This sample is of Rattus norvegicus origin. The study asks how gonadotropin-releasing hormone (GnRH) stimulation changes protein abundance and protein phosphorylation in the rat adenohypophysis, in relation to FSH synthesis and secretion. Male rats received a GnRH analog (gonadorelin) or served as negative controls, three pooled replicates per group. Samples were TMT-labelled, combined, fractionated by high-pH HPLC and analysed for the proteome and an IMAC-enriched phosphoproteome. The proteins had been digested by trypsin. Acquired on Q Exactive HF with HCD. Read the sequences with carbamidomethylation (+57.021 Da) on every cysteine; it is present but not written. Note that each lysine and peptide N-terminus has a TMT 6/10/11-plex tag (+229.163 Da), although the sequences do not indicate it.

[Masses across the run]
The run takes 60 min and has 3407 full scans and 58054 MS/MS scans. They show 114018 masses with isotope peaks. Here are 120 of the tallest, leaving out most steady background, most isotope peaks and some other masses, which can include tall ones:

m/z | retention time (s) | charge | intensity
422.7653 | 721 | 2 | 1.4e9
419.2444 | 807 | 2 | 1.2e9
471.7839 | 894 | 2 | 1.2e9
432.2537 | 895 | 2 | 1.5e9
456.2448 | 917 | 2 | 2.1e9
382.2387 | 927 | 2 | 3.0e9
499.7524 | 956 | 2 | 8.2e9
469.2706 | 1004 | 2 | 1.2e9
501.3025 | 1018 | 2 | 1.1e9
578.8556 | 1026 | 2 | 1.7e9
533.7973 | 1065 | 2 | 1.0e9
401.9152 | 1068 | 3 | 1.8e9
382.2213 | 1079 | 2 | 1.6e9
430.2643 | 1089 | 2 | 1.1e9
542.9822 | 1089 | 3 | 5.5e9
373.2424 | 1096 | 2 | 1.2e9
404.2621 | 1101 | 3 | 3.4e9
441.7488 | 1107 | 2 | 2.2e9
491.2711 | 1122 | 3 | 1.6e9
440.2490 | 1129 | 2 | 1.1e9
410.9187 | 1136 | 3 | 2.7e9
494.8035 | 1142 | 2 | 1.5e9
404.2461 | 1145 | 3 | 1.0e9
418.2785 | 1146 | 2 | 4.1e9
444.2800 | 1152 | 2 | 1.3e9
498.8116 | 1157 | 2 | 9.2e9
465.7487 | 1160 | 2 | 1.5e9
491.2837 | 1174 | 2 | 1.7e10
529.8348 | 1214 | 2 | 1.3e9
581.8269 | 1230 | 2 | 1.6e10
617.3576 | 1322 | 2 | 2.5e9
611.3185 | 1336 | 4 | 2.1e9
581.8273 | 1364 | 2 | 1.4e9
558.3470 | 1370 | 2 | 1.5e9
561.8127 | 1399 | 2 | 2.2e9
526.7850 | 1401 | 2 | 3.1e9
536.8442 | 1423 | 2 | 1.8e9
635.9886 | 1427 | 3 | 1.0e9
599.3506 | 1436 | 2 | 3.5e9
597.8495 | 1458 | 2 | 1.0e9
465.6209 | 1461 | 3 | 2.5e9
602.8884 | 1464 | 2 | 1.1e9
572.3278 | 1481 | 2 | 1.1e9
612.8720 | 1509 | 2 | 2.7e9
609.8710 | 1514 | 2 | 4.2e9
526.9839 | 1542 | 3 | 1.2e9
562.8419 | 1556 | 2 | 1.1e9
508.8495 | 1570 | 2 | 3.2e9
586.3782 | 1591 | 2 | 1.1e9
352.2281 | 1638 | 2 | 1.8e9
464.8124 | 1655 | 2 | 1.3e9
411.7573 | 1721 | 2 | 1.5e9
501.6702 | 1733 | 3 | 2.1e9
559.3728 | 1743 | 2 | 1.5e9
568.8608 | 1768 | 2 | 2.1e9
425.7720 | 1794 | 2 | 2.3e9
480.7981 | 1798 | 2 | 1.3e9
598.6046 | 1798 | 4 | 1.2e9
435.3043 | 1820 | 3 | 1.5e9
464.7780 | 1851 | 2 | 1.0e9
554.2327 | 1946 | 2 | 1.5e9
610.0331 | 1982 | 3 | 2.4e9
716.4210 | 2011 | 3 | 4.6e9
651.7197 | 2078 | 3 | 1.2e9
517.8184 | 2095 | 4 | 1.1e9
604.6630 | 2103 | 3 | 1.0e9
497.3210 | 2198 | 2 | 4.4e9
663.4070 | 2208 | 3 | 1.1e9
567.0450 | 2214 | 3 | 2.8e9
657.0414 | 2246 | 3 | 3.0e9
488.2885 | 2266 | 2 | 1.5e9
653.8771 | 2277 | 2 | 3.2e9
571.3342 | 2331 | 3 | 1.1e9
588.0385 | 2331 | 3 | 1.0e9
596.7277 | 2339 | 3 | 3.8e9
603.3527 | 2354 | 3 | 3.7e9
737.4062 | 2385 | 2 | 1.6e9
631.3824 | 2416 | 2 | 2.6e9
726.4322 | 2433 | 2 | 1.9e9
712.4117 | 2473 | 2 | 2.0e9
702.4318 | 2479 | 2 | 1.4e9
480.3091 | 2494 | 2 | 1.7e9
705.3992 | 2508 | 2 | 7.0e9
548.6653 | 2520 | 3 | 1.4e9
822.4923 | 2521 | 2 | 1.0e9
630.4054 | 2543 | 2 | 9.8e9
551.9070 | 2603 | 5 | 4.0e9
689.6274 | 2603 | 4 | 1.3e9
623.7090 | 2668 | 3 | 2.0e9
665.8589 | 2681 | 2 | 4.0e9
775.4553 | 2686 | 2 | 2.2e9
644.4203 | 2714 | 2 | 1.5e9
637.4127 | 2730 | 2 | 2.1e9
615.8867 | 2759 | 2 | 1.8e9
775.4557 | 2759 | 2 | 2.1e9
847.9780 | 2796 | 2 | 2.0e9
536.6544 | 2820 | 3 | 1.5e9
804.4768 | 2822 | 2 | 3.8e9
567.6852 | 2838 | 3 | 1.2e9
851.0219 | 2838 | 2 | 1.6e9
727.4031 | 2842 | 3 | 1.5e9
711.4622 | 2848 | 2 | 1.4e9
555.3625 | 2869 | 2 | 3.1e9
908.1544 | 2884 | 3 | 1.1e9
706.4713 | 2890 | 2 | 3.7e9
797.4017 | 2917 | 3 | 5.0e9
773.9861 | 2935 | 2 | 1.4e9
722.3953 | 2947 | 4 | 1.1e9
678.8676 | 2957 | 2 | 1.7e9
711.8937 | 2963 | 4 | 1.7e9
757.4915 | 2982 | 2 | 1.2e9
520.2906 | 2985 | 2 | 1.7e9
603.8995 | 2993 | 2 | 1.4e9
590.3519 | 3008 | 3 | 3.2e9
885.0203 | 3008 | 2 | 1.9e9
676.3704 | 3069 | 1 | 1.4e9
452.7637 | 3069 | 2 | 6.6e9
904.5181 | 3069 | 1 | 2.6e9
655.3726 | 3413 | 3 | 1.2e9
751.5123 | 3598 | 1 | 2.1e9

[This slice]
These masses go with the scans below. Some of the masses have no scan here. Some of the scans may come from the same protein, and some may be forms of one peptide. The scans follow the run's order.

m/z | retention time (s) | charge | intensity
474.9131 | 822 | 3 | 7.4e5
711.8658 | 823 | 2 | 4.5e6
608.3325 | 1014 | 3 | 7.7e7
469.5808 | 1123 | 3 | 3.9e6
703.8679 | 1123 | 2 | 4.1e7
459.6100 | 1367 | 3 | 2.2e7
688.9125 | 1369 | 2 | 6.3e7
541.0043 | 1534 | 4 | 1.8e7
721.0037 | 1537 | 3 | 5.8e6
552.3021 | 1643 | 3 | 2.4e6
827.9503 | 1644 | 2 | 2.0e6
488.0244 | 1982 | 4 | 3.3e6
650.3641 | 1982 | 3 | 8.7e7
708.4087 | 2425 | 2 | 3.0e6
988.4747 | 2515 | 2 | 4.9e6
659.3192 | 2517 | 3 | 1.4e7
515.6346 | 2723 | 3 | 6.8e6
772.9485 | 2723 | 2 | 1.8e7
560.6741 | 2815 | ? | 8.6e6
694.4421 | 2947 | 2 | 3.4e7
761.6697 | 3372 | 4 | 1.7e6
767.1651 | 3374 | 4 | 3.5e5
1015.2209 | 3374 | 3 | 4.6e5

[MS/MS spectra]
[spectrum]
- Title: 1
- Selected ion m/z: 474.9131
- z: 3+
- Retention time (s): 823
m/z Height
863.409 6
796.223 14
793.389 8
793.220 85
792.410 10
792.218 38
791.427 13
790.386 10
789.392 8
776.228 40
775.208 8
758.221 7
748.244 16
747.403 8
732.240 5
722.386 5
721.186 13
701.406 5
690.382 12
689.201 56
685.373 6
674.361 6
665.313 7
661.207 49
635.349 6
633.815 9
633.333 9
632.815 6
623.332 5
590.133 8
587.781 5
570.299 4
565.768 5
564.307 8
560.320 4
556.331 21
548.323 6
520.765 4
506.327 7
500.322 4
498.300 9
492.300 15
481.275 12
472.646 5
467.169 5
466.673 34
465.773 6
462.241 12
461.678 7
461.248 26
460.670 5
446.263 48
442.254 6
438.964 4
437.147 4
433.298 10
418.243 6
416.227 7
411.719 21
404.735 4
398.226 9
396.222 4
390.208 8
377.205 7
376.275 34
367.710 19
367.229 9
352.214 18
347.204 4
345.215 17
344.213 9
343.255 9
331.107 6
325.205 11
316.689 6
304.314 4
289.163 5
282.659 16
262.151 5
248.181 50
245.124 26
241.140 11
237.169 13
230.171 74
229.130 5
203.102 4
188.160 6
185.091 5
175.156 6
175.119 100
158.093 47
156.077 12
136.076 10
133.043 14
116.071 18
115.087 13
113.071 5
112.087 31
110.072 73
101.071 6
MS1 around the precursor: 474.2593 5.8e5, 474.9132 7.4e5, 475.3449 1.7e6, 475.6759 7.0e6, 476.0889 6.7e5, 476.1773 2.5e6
First choice: M[Oxidation]VTGDNVNTAR
P(correct): 0.90
Source protein: Plasma membrane calcium-transporting ATPase 4 (Atp2b4, Q64542)
Annotated peaks: {"y1": 175.119, "tag ion": 230.171, "y1-17": 158.093, "imm. R-17": 112.087, "y4": 461.248, "y7": 789.392, "b1": 377.205, "y6": 674.361, "b6": 863.409, "b5-64": 685.373, "y2-17": 229.130, "y5": 560.320, "y3": 347.204}

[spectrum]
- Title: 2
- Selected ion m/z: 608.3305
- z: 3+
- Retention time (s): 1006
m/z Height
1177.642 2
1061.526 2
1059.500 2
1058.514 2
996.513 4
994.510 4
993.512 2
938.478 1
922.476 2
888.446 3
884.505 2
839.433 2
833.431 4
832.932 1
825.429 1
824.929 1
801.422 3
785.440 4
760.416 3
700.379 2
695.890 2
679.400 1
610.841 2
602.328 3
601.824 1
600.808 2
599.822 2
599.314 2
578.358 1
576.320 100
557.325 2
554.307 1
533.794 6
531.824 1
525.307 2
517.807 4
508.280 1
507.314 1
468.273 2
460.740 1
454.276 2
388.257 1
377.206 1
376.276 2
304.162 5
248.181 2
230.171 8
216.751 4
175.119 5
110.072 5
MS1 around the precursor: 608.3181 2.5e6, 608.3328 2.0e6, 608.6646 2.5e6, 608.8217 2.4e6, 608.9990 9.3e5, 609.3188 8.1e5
First choice: KSTCPSTLGEER
P(correct): 0.90
Source protein: PNKD metallo-beta-lactamase domain containing (Pnkd, D3ZXB0)
Annotated peaks: {"tag ion": 230.171, "y2": 304.162, "y1": 175.119, "b10^2+": 760.416, "y8": 888.446, "p-18^3+": 602.328, "b4^2+": 468.273, "b7^2+": 610.841, "b9^2+": 695.890, "b5-17^2+": 508.280, "b11^2+ iso1": 825.429, "b3^2+": 388.257, "b11^2+": 824.929}

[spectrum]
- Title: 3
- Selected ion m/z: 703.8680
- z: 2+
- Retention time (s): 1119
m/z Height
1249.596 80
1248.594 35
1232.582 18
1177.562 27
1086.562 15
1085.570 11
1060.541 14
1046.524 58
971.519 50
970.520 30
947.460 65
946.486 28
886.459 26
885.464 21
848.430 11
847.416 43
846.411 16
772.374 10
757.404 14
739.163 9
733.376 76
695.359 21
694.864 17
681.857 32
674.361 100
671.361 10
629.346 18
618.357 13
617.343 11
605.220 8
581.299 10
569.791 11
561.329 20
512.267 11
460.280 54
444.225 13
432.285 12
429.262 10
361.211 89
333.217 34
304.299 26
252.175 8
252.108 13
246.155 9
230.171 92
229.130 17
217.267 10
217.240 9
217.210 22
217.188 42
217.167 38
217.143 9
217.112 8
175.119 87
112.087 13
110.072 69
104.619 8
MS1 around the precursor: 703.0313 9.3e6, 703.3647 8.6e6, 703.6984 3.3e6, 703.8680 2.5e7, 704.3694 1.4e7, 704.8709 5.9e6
Compared with scan 1, this peptide measures about 16.00 Da lighter. Shared peaks include that scan's y1 and y6. Shifted by that mass: that scan's b1 to 361.211, b6 to 847.416.
First choice: MVTGDNVNTAR
P(correct): 0.99
Source protein: Plasma membrane calcium-transporting ATPase 4 (Atp2b4, Q64542)
Annotated peaks: {"y6": 674.361, "tag ion": 230.171, "b1": 361.211, "y1": 175.119, "b5": 733.376, "y9": 947.460, "y10": 1046.524, "b2": 460.280, "b6": 847.416, "a1": 333.217, "b7": 946.486, "p-17^2+": 695.359, "b3": 561.329, "y2-17": 229.130, "p-18^2+": 694.864, "y8": 846.411, "b8": 1060.541, "b4": 618.357, "y4-17": 444.225, "imm. R-17": 112.087, "a2": 432.285, "y7-17": 772.374, "y2": 246.155}
Likely interfering peptide: AQAEQQHNPAANPTMIR (3+, m/z 702.70): y5 617.343, b4 629.346, b5 757.404, b6 885.464, y9 970.520

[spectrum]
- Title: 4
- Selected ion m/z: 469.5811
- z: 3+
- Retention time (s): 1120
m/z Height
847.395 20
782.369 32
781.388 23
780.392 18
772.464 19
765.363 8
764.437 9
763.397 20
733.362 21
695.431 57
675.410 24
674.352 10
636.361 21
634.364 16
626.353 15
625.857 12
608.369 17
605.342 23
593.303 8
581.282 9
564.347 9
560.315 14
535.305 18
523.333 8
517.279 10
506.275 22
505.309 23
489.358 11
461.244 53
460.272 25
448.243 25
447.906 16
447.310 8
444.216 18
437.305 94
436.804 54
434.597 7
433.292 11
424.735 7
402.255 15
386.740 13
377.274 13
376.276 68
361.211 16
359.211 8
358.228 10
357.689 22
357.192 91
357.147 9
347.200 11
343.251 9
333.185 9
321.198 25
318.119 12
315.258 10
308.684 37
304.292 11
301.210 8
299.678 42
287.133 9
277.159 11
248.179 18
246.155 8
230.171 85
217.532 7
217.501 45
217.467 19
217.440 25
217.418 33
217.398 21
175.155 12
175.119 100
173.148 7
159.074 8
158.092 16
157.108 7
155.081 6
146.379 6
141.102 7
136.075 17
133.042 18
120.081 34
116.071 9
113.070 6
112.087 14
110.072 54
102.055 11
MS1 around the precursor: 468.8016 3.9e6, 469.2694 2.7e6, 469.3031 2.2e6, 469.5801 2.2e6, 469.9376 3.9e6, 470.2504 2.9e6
The same neutral mass as scan 3, in a different charge state and at about the same time. Shared peaks include scan 3's b1, b2, b5, y1, y2 and y6.
First choice: MVTGDNVNTAR
P(correct): 0.99
Source protein: Plasma membrane calcium-transporting ATPase 4 (Atp2b4, Q64542)
Annotated peaks: {"y1": 175.119, "tag ion": 230.171, "y4": 461.244, "b2": 460.272, "b5": 733.362, "y4-17": 444.216, "b1": 361.211, "y1-17": 158.092, "imm. R-17": 112.087, "y5": 560.315, "y3": 347.200, "y6": 674.352, "y2": 246.155, "y1-18": 157.108}

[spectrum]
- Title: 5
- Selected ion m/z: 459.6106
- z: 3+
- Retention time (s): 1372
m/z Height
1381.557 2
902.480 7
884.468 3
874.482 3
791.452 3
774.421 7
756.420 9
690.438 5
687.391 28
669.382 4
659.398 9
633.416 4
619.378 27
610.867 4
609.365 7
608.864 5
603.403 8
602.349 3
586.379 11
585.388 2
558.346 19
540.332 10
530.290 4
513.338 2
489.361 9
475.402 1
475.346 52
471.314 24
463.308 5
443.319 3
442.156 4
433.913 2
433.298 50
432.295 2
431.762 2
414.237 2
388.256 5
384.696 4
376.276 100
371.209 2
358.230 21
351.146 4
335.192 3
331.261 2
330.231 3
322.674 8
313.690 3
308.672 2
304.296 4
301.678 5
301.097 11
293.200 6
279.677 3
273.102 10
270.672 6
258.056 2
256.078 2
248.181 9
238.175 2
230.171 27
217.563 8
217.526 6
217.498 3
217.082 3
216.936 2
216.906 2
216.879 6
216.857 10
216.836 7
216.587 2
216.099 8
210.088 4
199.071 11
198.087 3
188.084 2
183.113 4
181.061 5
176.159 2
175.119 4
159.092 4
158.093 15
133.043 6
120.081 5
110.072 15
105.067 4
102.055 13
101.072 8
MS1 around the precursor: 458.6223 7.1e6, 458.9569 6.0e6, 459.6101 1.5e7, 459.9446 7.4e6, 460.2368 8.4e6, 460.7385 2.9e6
First choice: QLSESQVK
P(correct): 0.99
Source protein: Serine/threonine-protein phosphatase 2A catalytic subunit alpha isoform (Ppp2ca, P63331)
Annotated peaks: {"y1": 376.276, "y2": 475.346, "b4": 687.391, "tag ion": 230.171, "b2": 471.314, "b1": 358.230, "b3": 558.346, "imm. E": 102.055, "y3-17": 586.379, "internal-SE-18": 199.071, "b3-18": 540.332, "a4": 659.398, "internal-SQ": 216.099, "y3": 603.403, "imm. Q": 101.072, "b6": 902.480, "b5": 774.421, "y4": 690.438, "b4-18": 669.382, "a2": 443.319, "a1": 330.231, "internal-SQ-18": 198.087, "internal-SE": 217.082, "a6": 874.482, "b6-18": 884.468, "y2^2+": 238.175}

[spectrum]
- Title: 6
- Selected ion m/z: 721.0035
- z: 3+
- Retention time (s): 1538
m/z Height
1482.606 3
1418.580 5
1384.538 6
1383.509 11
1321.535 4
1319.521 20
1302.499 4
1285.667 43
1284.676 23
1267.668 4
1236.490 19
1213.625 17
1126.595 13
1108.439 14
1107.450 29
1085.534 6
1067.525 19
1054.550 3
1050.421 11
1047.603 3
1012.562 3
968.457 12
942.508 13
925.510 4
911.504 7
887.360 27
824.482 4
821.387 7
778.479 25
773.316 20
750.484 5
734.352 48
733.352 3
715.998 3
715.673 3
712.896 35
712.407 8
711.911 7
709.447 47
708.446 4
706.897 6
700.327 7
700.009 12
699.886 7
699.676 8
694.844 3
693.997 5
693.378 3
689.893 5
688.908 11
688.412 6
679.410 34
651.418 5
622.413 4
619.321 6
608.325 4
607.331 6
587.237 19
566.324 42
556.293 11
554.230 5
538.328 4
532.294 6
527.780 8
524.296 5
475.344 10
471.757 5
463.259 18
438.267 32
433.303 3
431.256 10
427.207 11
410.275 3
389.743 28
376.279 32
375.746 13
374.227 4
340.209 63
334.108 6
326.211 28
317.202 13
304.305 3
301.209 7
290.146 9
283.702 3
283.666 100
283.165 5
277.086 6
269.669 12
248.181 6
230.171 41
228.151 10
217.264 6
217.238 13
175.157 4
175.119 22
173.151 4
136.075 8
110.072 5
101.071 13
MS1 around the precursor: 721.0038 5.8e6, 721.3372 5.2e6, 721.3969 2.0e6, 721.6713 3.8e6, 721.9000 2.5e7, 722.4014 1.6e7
First choice: AHQLVM[Oxidation]EGYNWCHDR
P(correct): 0.99
Source protein: Serine/threonine-protein phosphatase 2A catalytic subunit alpha isoform (Ppp2ca, P63331) (or a close relative)
Annotated peaks: {"b3^2+": 283.666, "b4^2+": 340.209, "b3": 566.324, "tag ion": 230.171, "b4": 679.410, "b2": 438.267, "y8": 1107.450, "b5^2+": 389.743, "y6": 887.360, "b5": 778.479, "y1": 175.119, "y5": 773.316, "y10-64": 1319.521, "y9": 1236.490, "y4": 587.237, "b6^2+": 463.259, "imm. Q": 101.071, "y10": 1383.509, "y3": 427.207, "b8^2+": 556.293, "y7": 1050.421, "y2": 290.146, "b7^2+": 527.780, "imm. Y": 136.075, "b1": 301.209, "internal-M[Oxidation]EG": 334.108, "internal-M[Oxidation]E": 277.086, "a5": 750.484, "y8^2+": 554.230, "imm. H": 110.072, "a4": 651.418, "b6": 925.510, "a3": 538.328, "y11": 1482.606, "a2": 410.275, "b10^2+": 694.844, "b7": 1054.550}
Likely interfering peptide: SGGTSDSFVK (2+, m/z 721.90): b2 374.227, y1 376.279, y2 475.344, b4 532.294, b5 619.321, y3 622.413, y4 709.447, b6 734.352, b7 821.387, y6 911.504, b8 968.457, b9 1067.525, y9 1126.595

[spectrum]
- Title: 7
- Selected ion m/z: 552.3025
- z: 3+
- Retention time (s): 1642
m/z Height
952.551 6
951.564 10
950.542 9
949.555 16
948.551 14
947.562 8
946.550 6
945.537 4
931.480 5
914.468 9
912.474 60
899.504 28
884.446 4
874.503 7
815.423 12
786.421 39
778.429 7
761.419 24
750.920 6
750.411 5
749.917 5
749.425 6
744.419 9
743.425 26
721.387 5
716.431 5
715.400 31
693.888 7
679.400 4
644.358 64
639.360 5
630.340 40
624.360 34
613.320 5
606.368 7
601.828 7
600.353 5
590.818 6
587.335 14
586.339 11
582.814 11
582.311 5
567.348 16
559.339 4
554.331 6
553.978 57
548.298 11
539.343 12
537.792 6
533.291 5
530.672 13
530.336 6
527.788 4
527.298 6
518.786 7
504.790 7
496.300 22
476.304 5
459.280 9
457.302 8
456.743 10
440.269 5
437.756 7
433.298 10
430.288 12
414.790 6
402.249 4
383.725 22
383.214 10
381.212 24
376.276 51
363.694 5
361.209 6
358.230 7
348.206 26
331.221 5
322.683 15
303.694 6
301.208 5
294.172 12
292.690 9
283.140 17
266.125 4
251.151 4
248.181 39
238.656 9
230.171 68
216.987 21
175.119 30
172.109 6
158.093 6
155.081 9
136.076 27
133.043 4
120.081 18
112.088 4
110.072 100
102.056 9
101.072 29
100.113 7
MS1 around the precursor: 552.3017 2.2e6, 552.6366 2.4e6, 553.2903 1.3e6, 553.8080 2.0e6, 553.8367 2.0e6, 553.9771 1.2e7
First choice: TQQGVPGQPMNLR
P(correct): 0.99
Source protein: Receptor-type tyrosine-protein phosphatase S (Ptprs, Q64605)
Annotated peaks: {"tag ion": 230.171, "b4": 644.358, "y8": 912.474, "y5": 630.340, "y1": 175.119, "imm. Q": 101.072, "b5": 743.425, "b3": 587.335, "y7": 815.423, "y8^2+": 456.743, "b2": 459.280, "y1-17": 158.093, "b1": 331.221, "y4": 533.291, "y5-17": 613.320, "imm. R-17": 112.088, "a3": 559.339, "y3": 402.249}

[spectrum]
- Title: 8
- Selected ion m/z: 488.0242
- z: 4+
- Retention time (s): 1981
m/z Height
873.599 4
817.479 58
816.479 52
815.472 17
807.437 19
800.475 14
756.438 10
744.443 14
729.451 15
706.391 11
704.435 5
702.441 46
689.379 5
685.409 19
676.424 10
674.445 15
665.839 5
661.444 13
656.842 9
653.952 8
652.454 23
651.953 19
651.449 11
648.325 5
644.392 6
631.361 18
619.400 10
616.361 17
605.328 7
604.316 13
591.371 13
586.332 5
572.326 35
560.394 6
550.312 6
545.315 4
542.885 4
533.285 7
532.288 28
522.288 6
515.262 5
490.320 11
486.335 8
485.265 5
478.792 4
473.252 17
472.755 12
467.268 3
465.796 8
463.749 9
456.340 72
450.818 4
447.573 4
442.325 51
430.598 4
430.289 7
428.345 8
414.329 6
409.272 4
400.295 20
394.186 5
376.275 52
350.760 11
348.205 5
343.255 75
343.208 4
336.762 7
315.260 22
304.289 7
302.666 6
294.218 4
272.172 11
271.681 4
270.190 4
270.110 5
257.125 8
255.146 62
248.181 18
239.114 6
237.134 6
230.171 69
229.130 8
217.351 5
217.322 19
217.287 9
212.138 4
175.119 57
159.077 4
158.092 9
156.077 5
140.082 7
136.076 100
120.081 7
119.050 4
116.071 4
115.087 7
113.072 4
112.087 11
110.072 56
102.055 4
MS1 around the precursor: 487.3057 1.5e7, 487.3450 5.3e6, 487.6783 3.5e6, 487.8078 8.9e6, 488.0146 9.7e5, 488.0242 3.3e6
First choice: LLYGTEVHTDTNK
P(correct): 0.99
Source protein: Chloride intracellular channel protein 1 (Clic1, Q6MG61)
Annotated peaks: {"imm. Y": 136.076, "b1": 343.255, "b2": 456.340, "tag ion": 230.171, "imm. H": 110.072, "y1": 376.275, "a1": 315.260, "y5": 807.437, "y3": 591.371, "y6^2+": 472.755, "y4": 706.391, "y2": 490.320, "b3": 619.400, "b4": 676.424, "y6-18^2+": 463.749, "y10-18^2+": 656.842, "a2": 428.345, "y7^2+": 522.288, "y4-17": 689.379, "y10^2+": 665.839, "imm. E": 102.055}

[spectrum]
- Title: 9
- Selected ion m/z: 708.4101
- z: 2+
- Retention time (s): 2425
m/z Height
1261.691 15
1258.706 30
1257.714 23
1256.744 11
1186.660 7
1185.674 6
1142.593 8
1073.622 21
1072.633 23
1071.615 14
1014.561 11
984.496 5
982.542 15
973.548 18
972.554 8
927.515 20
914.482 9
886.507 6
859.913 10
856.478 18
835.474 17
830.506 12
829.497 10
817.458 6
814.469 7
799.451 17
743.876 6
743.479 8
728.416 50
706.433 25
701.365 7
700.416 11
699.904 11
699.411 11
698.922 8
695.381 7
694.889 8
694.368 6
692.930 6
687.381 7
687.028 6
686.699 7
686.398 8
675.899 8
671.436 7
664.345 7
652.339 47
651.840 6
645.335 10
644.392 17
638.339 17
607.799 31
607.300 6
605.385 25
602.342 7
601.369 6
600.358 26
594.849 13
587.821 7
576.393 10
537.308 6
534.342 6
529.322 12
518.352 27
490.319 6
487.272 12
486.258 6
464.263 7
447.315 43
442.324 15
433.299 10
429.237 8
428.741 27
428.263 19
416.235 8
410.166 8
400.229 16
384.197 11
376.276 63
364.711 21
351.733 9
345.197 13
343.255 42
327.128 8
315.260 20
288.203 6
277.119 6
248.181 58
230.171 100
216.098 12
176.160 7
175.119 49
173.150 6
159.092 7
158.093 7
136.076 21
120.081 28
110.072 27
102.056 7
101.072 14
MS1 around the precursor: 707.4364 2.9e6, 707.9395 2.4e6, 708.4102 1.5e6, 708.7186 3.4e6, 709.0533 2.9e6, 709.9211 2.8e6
First choice: DLQNVN[Deamidated]ITLR
P(correct): 0.45
Next best: DLQ[Deamidated]NVNITLR (0.15); DLQN[Deamidated]VNITLR (0.05)
Source protein: Prohibitin 1 (Phb1, P67779), if the peptide is right
Annotated peaks for the leading candidate: {"tag ion": 230.171, "y1": 175.119, "b5": 799.451, "y9": 1071.615, "imm. Q": 101.072, "b1": 345.197, "b6": 914.482, "y1-17": 158.093, "y2": 288.203}

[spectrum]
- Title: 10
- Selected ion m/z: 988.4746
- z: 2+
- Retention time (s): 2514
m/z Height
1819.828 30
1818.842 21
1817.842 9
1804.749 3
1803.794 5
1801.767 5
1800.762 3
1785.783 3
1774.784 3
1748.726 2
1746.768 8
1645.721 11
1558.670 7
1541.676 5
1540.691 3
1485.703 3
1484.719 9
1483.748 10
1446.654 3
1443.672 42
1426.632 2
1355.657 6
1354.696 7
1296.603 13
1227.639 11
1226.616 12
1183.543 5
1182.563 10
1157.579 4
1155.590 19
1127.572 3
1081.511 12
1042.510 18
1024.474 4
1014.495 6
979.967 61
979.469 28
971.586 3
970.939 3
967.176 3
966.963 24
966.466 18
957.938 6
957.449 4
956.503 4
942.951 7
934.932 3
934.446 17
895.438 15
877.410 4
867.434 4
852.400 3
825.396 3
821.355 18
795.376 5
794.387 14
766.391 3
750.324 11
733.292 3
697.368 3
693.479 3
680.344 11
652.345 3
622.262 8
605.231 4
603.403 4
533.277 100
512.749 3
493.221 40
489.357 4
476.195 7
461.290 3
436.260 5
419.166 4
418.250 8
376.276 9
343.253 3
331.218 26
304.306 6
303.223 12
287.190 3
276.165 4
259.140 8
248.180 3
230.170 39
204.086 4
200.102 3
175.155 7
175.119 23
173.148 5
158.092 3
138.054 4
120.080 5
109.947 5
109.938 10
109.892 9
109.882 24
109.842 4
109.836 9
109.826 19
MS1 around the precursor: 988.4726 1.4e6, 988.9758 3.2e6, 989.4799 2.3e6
First choice: TSDFNTFLAQEGCTR
P(correct): 0.99
Source protein: Cysteine and histidine-rich domain-containing protein 1 (Chordc1, D4A4T9)
Annotated peaks: {"b3": 533.277, "p-17^2+": 979.967, "y12": 1443.672, "y4": 493.221, "tag ion": 230.170, "p-18^2+": 979.469, "b1": 331.218, "y1": 175.119, "b8": 1155.590, "b7": 1042.510, "y7": 821.355, "y8": 934.446, "b6": 895.438, "b5": 794.387, "y11": 1296.603, "b9": 1226.616, "y9": 1081.511, "a1": 303.223, "y6": 750.324, "y14": 1645.721, "b4": 680.344, "y10": 1182.563, "b11": 1483.748, "y5": 622.262, "y2-17": 259.140, "b2": 418.250, "b10": 1354.696, "y4-17": 476.195, "y13": 1558.670, "imm. F": 120.080, "y13-17": 1541.676, "b7-18": 1024.474, "y2": 276.165, "b6-18": 877.410, "y3-17": 419.166, "y5-17": 605.231, "y1-17": 158.092, "a5": 766.391, "y6-17": 733.292, "y13-18": 1540.691, "internal-AQ": 200.102, "y12-17": 1426.632}

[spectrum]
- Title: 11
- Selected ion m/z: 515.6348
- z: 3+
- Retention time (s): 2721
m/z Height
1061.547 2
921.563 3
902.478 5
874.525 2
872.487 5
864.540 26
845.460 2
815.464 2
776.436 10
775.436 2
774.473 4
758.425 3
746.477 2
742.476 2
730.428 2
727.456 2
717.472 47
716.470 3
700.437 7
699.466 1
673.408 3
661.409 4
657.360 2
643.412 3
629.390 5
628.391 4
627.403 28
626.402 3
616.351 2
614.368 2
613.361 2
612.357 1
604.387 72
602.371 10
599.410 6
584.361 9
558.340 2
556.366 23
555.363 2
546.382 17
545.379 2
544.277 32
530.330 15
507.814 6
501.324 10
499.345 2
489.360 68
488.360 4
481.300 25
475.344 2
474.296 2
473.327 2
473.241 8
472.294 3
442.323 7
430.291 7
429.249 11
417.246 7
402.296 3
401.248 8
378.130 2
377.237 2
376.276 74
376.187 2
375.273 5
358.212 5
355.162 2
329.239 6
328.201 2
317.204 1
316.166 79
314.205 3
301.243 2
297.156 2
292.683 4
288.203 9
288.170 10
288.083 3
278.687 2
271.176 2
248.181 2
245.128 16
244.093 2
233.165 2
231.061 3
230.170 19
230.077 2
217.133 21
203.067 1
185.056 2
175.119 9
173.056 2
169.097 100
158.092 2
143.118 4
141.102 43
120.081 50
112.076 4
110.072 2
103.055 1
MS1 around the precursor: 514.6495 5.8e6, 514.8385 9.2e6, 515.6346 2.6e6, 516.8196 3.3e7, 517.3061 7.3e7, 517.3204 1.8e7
First choice: SLATAGDGLIELR
P(correct): 0.90
Source protein: Prohibitin 1 (Phb1, P67779)
Annotated peaks: {"tag ion": 230.170, "y4": 530.330, "b3": 501.324, "b4": 602.371, "y1": 175.119, "y2": 288.203, "b4-18": 584.361, "y3": 417.246, "b2": 430.291, "y6": 700.437, "b8": 902.478, "y8": 872.487, "a2": 402.296, "b5": 673.408, "y5": 643.412, "y1-17": 158.092, "y7": 815.464, "b7": 845.460, "y2-17": 271.176, "b6": 730.428, "a3": 473.327, "b1": 317.204}

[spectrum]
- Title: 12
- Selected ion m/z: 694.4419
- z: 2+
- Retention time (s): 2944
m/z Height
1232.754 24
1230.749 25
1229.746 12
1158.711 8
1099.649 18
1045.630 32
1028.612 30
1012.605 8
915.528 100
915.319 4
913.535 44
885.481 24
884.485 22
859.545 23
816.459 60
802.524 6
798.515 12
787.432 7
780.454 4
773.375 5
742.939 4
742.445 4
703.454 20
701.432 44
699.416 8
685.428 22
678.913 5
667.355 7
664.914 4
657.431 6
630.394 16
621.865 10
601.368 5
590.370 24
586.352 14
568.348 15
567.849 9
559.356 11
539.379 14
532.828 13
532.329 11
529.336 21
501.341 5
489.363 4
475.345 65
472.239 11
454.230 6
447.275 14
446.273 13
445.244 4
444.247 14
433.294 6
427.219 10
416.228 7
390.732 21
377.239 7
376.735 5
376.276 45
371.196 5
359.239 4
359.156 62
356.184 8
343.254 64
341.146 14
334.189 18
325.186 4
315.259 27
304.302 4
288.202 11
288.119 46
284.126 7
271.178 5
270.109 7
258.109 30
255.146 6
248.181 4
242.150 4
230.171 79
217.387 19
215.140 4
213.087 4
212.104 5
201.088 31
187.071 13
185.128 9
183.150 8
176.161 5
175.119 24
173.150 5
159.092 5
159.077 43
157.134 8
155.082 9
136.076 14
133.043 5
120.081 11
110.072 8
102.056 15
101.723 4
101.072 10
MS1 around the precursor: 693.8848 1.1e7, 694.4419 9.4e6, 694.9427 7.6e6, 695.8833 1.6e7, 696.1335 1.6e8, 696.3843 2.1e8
First choice: LWGVIDVK
P(correct): 0.99
Source protein: Cysteine and histidine-rich domain-containing protein 1 (Chordc1, D4A4T9)
Annotated peaks: {"tag ion": 230.171, "y2": 475.345, "b1": 343.254, "y1": 376.276, "b6": 913.535, "y7": 1045.630, "a1": 315.259, "y3": 590.370, "y6": 859.545, "b4": 685.428, "b2": 529.336, "y4": 703.454, "b3-18": 568.348, "b3": 586.352, "b5": 798.515, "b7": 1012.605, "a4": 657.431, "y5": 802.524, "a2": 501.341, "imm. W": 159.092}
Likely interfering peptide: AATHGLILGALQEDGPLPGELAELR (4+, m/z 693.39): y1 175.119, y2 288.202, y5 601.368, b6 780.454, y7 787.432, y8 884.485

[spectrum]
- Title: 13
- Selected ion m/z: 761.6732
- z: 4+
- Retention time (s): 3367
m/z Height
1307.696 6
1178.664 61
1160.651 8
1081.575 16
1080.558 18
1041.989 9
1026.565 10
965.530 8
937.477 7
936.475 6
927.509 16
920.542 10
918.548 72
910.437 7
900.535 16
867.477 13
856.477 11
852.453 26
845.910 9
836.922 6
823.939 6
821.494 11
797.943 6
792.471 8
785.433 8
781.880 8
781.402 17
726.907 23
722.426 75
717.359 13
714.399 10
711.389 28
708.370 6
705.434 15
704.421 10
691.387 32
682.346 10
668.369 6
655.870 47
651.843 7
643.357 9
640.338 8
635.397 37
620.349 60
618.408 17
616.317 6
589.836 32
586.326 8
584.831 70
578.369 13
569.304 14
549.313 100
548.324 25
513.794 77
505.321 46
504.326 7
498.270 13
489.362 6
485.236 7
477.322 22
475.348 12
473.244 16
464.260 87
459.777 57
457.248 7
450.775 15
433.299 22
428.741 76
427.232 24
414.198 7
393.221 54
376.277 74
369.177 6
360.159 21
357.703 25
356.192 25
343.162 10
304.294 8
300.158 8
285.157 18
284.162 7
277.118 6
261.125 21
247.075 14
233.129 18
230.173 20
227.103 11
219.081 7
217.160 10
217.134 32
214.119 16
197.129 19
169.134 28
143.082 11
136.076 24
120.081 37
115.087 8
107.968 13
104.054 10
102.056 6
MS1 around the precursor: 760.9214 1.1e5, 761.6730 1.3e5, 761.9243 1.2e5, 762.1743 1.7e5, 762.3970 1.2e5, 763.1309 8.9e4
First choice: EAAAAAAAAVAAAAAAAAAAEPYPVSGTTK
P(correct): 0.90
Source protein: RNA demethylase ALKBH5 (Alkbh5, D3ZKD3)
Annotated peaks: {"y5": 722.426, "y1": 376.277, "y7": 918.548, "y9": 1178.664, "y7^2+": 459.777, "y4": 635.397, "y9^2+": 589.836, "imm. Y": 136.076, "y2": 477.322, "tag ion": 230.173, "internal-AAAA": 285.157, "internal-AAA": 214.119, "b9": 927.509, "y7-18": 900.535, "y7-18^2+": 450.775, "y16^2+": 867.477, "y3": 578.369, "y6": 821.494, "b8": 856.477, "b6": 714.399, "y5-18": 704.421, "b10": 1026.565, "internal-AAAE": 343.162, "b5": 643.357, "y9-18": 1160.651, "b7": 785.433, "internal-PYPV": 457.248, "internal-PVS": 284.162, "y10": 1307.696, "internal-AAEP": 369.177, "imm. E": 102.056}

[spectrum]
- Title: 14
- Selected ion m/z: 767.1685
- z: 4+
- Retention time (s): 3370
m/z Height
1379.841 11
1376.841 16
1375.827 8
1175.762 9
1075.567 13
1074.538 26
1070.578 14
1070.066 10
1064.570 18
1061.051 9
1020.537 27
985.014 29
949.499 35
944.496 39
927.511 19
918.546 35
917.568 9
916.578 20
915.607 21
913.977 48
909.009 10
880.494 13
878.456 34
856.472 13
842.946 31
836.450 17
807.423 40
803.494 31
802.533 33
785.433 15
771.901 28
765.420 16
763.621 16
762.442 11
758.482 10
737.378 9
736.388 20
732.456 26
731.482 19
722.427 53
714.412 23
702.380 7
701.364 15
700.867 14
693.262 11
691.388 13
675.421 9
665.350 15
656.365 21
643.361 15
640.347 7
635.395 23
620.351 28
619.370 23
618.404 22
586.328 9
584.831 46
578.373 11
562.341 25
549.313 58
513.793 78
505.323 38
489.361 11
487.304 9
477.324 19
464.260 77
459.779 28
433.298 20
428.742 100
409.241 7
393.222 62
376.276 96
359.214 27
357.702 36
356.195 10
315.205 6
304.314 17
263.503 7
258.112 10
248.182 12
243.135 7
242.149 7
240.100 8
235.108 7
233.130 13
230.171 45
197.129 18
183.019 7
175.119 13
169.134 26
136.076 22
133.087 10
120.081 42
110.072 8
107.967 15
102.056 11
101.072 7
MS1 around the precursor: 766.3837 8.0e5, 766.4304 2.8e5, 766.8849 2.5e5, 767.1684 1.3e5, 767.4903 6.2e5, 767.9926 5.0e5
Against scan 13, the neutral mass is about 21.98 Da heavier. Recurring here: that scan's b9, y1, y2, y3, y4, y5, y7 and y7^2+. Shifted by that mass, divided by the ion's charge: that scan's y16^2+ to 878.456.
First choice: EAAAAAAAAVAAAAAAAAAAEPYPVSGTTK with a sodium ion in place of a proton (+21.982 Da); the site is not settled
P(correct): 0.90
Source protein: RNA demethylase ALKBH5 (Alkbh5, D3ZKD3)
Annotated peaks: {"y1": 376.276, "y5": 722.427, "y17^2+": 913.977, "tag ion": 230.171, "y14^2+": 807.423, "y7": 918.546, "y18^2+": 949.499, "y16^2+": 878.456, "y6-18": 803.494, "y15^2+": 842.946, "y19^2+": 985.014, "y13^2+": 771.901, "y7^2+": 459.779, "b1": 359.214, "y20^2+": 1020.537, "y4": 635.395, "imm. Y": 136.076, "y12^2+": 736.388, "b9": 927.511, "y2": 477.324, "y8-17": 1064.570, "y11^2+ iso1": 701.364, "y10^2+": 665.350, "b5": 643.361, "b7": 785.433, "y11^2+": 700.867, "b8": 856.472, "y3": 578.373, "imm. E": 102.056, "y21^2+": 1070.066, "y21-18^2+": 1061.051, "internal-AAV": 242.149}

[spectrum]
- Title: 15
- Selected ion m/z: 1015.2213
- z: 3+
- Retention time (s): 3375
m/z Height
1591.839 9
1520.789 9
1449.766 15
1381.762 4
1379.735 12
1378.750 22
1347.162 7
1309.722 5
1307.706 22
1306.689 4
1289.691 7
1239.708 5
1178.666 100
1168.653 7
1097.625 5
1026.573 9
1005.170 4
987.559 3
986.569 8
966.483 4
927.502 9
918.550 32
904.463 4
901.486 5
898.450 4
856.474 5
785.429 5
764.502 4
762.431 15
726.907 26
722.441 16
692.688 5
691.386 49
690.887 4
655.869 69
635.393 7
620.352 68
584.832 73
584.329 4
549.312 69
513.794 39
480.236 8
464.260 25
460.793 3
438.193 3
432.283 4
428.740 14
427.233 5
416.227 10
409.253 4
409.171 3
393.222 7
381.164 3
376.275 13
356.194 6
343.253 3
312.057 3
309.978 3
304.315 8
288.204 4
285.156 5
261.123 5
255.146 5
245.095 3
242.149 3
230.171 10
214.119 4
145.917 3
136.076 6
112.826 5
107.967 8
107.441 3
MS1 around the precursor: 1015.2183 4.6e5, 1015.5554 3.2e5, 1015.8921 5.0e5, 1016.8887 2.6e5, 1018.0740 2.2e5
The same neutral mass as scan 13, in a different charge state and at about the same time. The peaks in common include that scan's b8, b9, b10, y1, y4, y7, y9 and y10.
First choice: EAAAAAAAAVAAAAAAAAAAEPYPVSGTTK
P(correct): 0.99
Source protein: RNA demethylase ALKBH5 (Alkbh5, D3ZKD3)
Annotated peaks: {"y9": 1178.666, "y7": 918.550, "y11": 1378.750, "y10": 1307.706, "y12": 1449.766, "y1": 376.275, "tag ion": 230.171, "y14": 1591.839, "b9": 927.502, "b10": 1026.573, "y13": 1520.789, "y10-18": 1289.691, "y4": 635.393, "b12": 1168.653, "imm. Y": 136.076, "b8": 856.474, "internal-AAAA": 285.156, "b7": 785.429, "b11": 1097.625, "b13": 1239.708, "internal-AAA": 214.119, "b15": 1381.762, "internal-AAV": 242.149}

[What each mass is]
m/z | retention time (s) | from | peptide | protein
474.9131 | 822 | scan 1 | M[Oxidation]VTGDNVNTAR | Atp2b4
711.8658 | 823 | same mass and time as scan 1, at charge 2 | M[Oxidation]VTGDNVNTAR | Atp2b4
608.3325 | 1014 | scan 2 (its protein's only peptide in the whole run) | KSTCPSTLGEER | Pnkd (rests on one peptide)
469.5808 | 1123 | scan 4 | MVTGDNVNTAR | Atp2b4
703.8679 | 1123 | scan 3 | MVTGDNVNTAR | Atp2b4
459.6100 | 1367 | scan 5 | QLSESQVK | Ppp2ca
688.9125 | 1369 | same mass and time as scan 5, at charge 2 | QLSESQVK | Ppp2ca
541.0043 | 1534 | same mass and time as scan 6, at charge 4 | AHQLVM[Oxidation]EGYNWCHDR | Ppp2ca (or a close relative)
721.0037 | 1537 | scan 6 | AHQLVM[Oxidation]EGYNWCHDR | Ppp2ca (or a close relative)
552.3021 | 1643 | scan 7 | TQQGVPGQPMNLR | Ptprs
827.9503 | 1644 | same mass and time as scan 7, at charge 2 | TQQGVPGQPMNLR | Ptprs
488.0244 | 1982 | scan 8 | LLYGTEVHTDTNK | Clic1
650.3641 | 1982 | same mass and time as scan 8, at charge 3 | LLYGTEVHTDTNK | Clic1
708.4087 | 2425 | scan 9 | DLQNVN[Deamidated]ITLR (only a guess) | Phb1, if the peptide is right
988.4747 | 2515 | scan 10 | TSDFNTFLAQEGCTR | Chordc1
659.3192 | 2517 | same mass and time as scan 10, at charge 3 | TSDFNTFLAQEGCTR | Chordc1
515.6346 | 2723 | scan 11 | SLATAGDGLIELR | Phb1
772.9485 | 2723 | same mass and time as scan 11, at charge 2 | SLATAGDGLIELR | Phb1
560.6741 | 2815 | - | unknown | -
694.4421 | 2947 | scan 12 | LWGVIDVK | Chordc1
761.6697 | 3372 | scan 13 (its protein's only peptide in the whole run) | EAAAAAAAAVAAAAAAAAAAEPYPVSGTTK | Alkbh5 (rests on one peptide)
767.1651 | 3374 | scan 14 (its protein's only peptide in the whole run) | EAAAAAAAAVAAAAAAAAAAEPYPVSGTTK with a sodium ion in place of a proton (+21.982 Da); the site is not settled | Alkbh5 (rests on one peptide)
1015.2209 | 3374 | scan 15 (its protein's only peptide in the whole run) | EAAAAAAAAVAAAAAAAAAAEPYPVSGTTK | Alkbh5 (rests on one peptide)

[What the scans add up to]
- Scans 5 and 6: 2 peptides of Serine/threonine-protein phosphatase 2A catalytic subunit alpha isoform (Ppp2ca, P63331). These scans cover residues 22-29 and 240-254 of its 309 residues. 1 of the peptides could also come from a close relative.
- Scans 10 and 12: 2 peptides of Cysteine and histidine-rich domain-containing protein 1 (Chordc1, D4A4T9). These scans cover residues 199-213 and 282-289 of its 331 residues.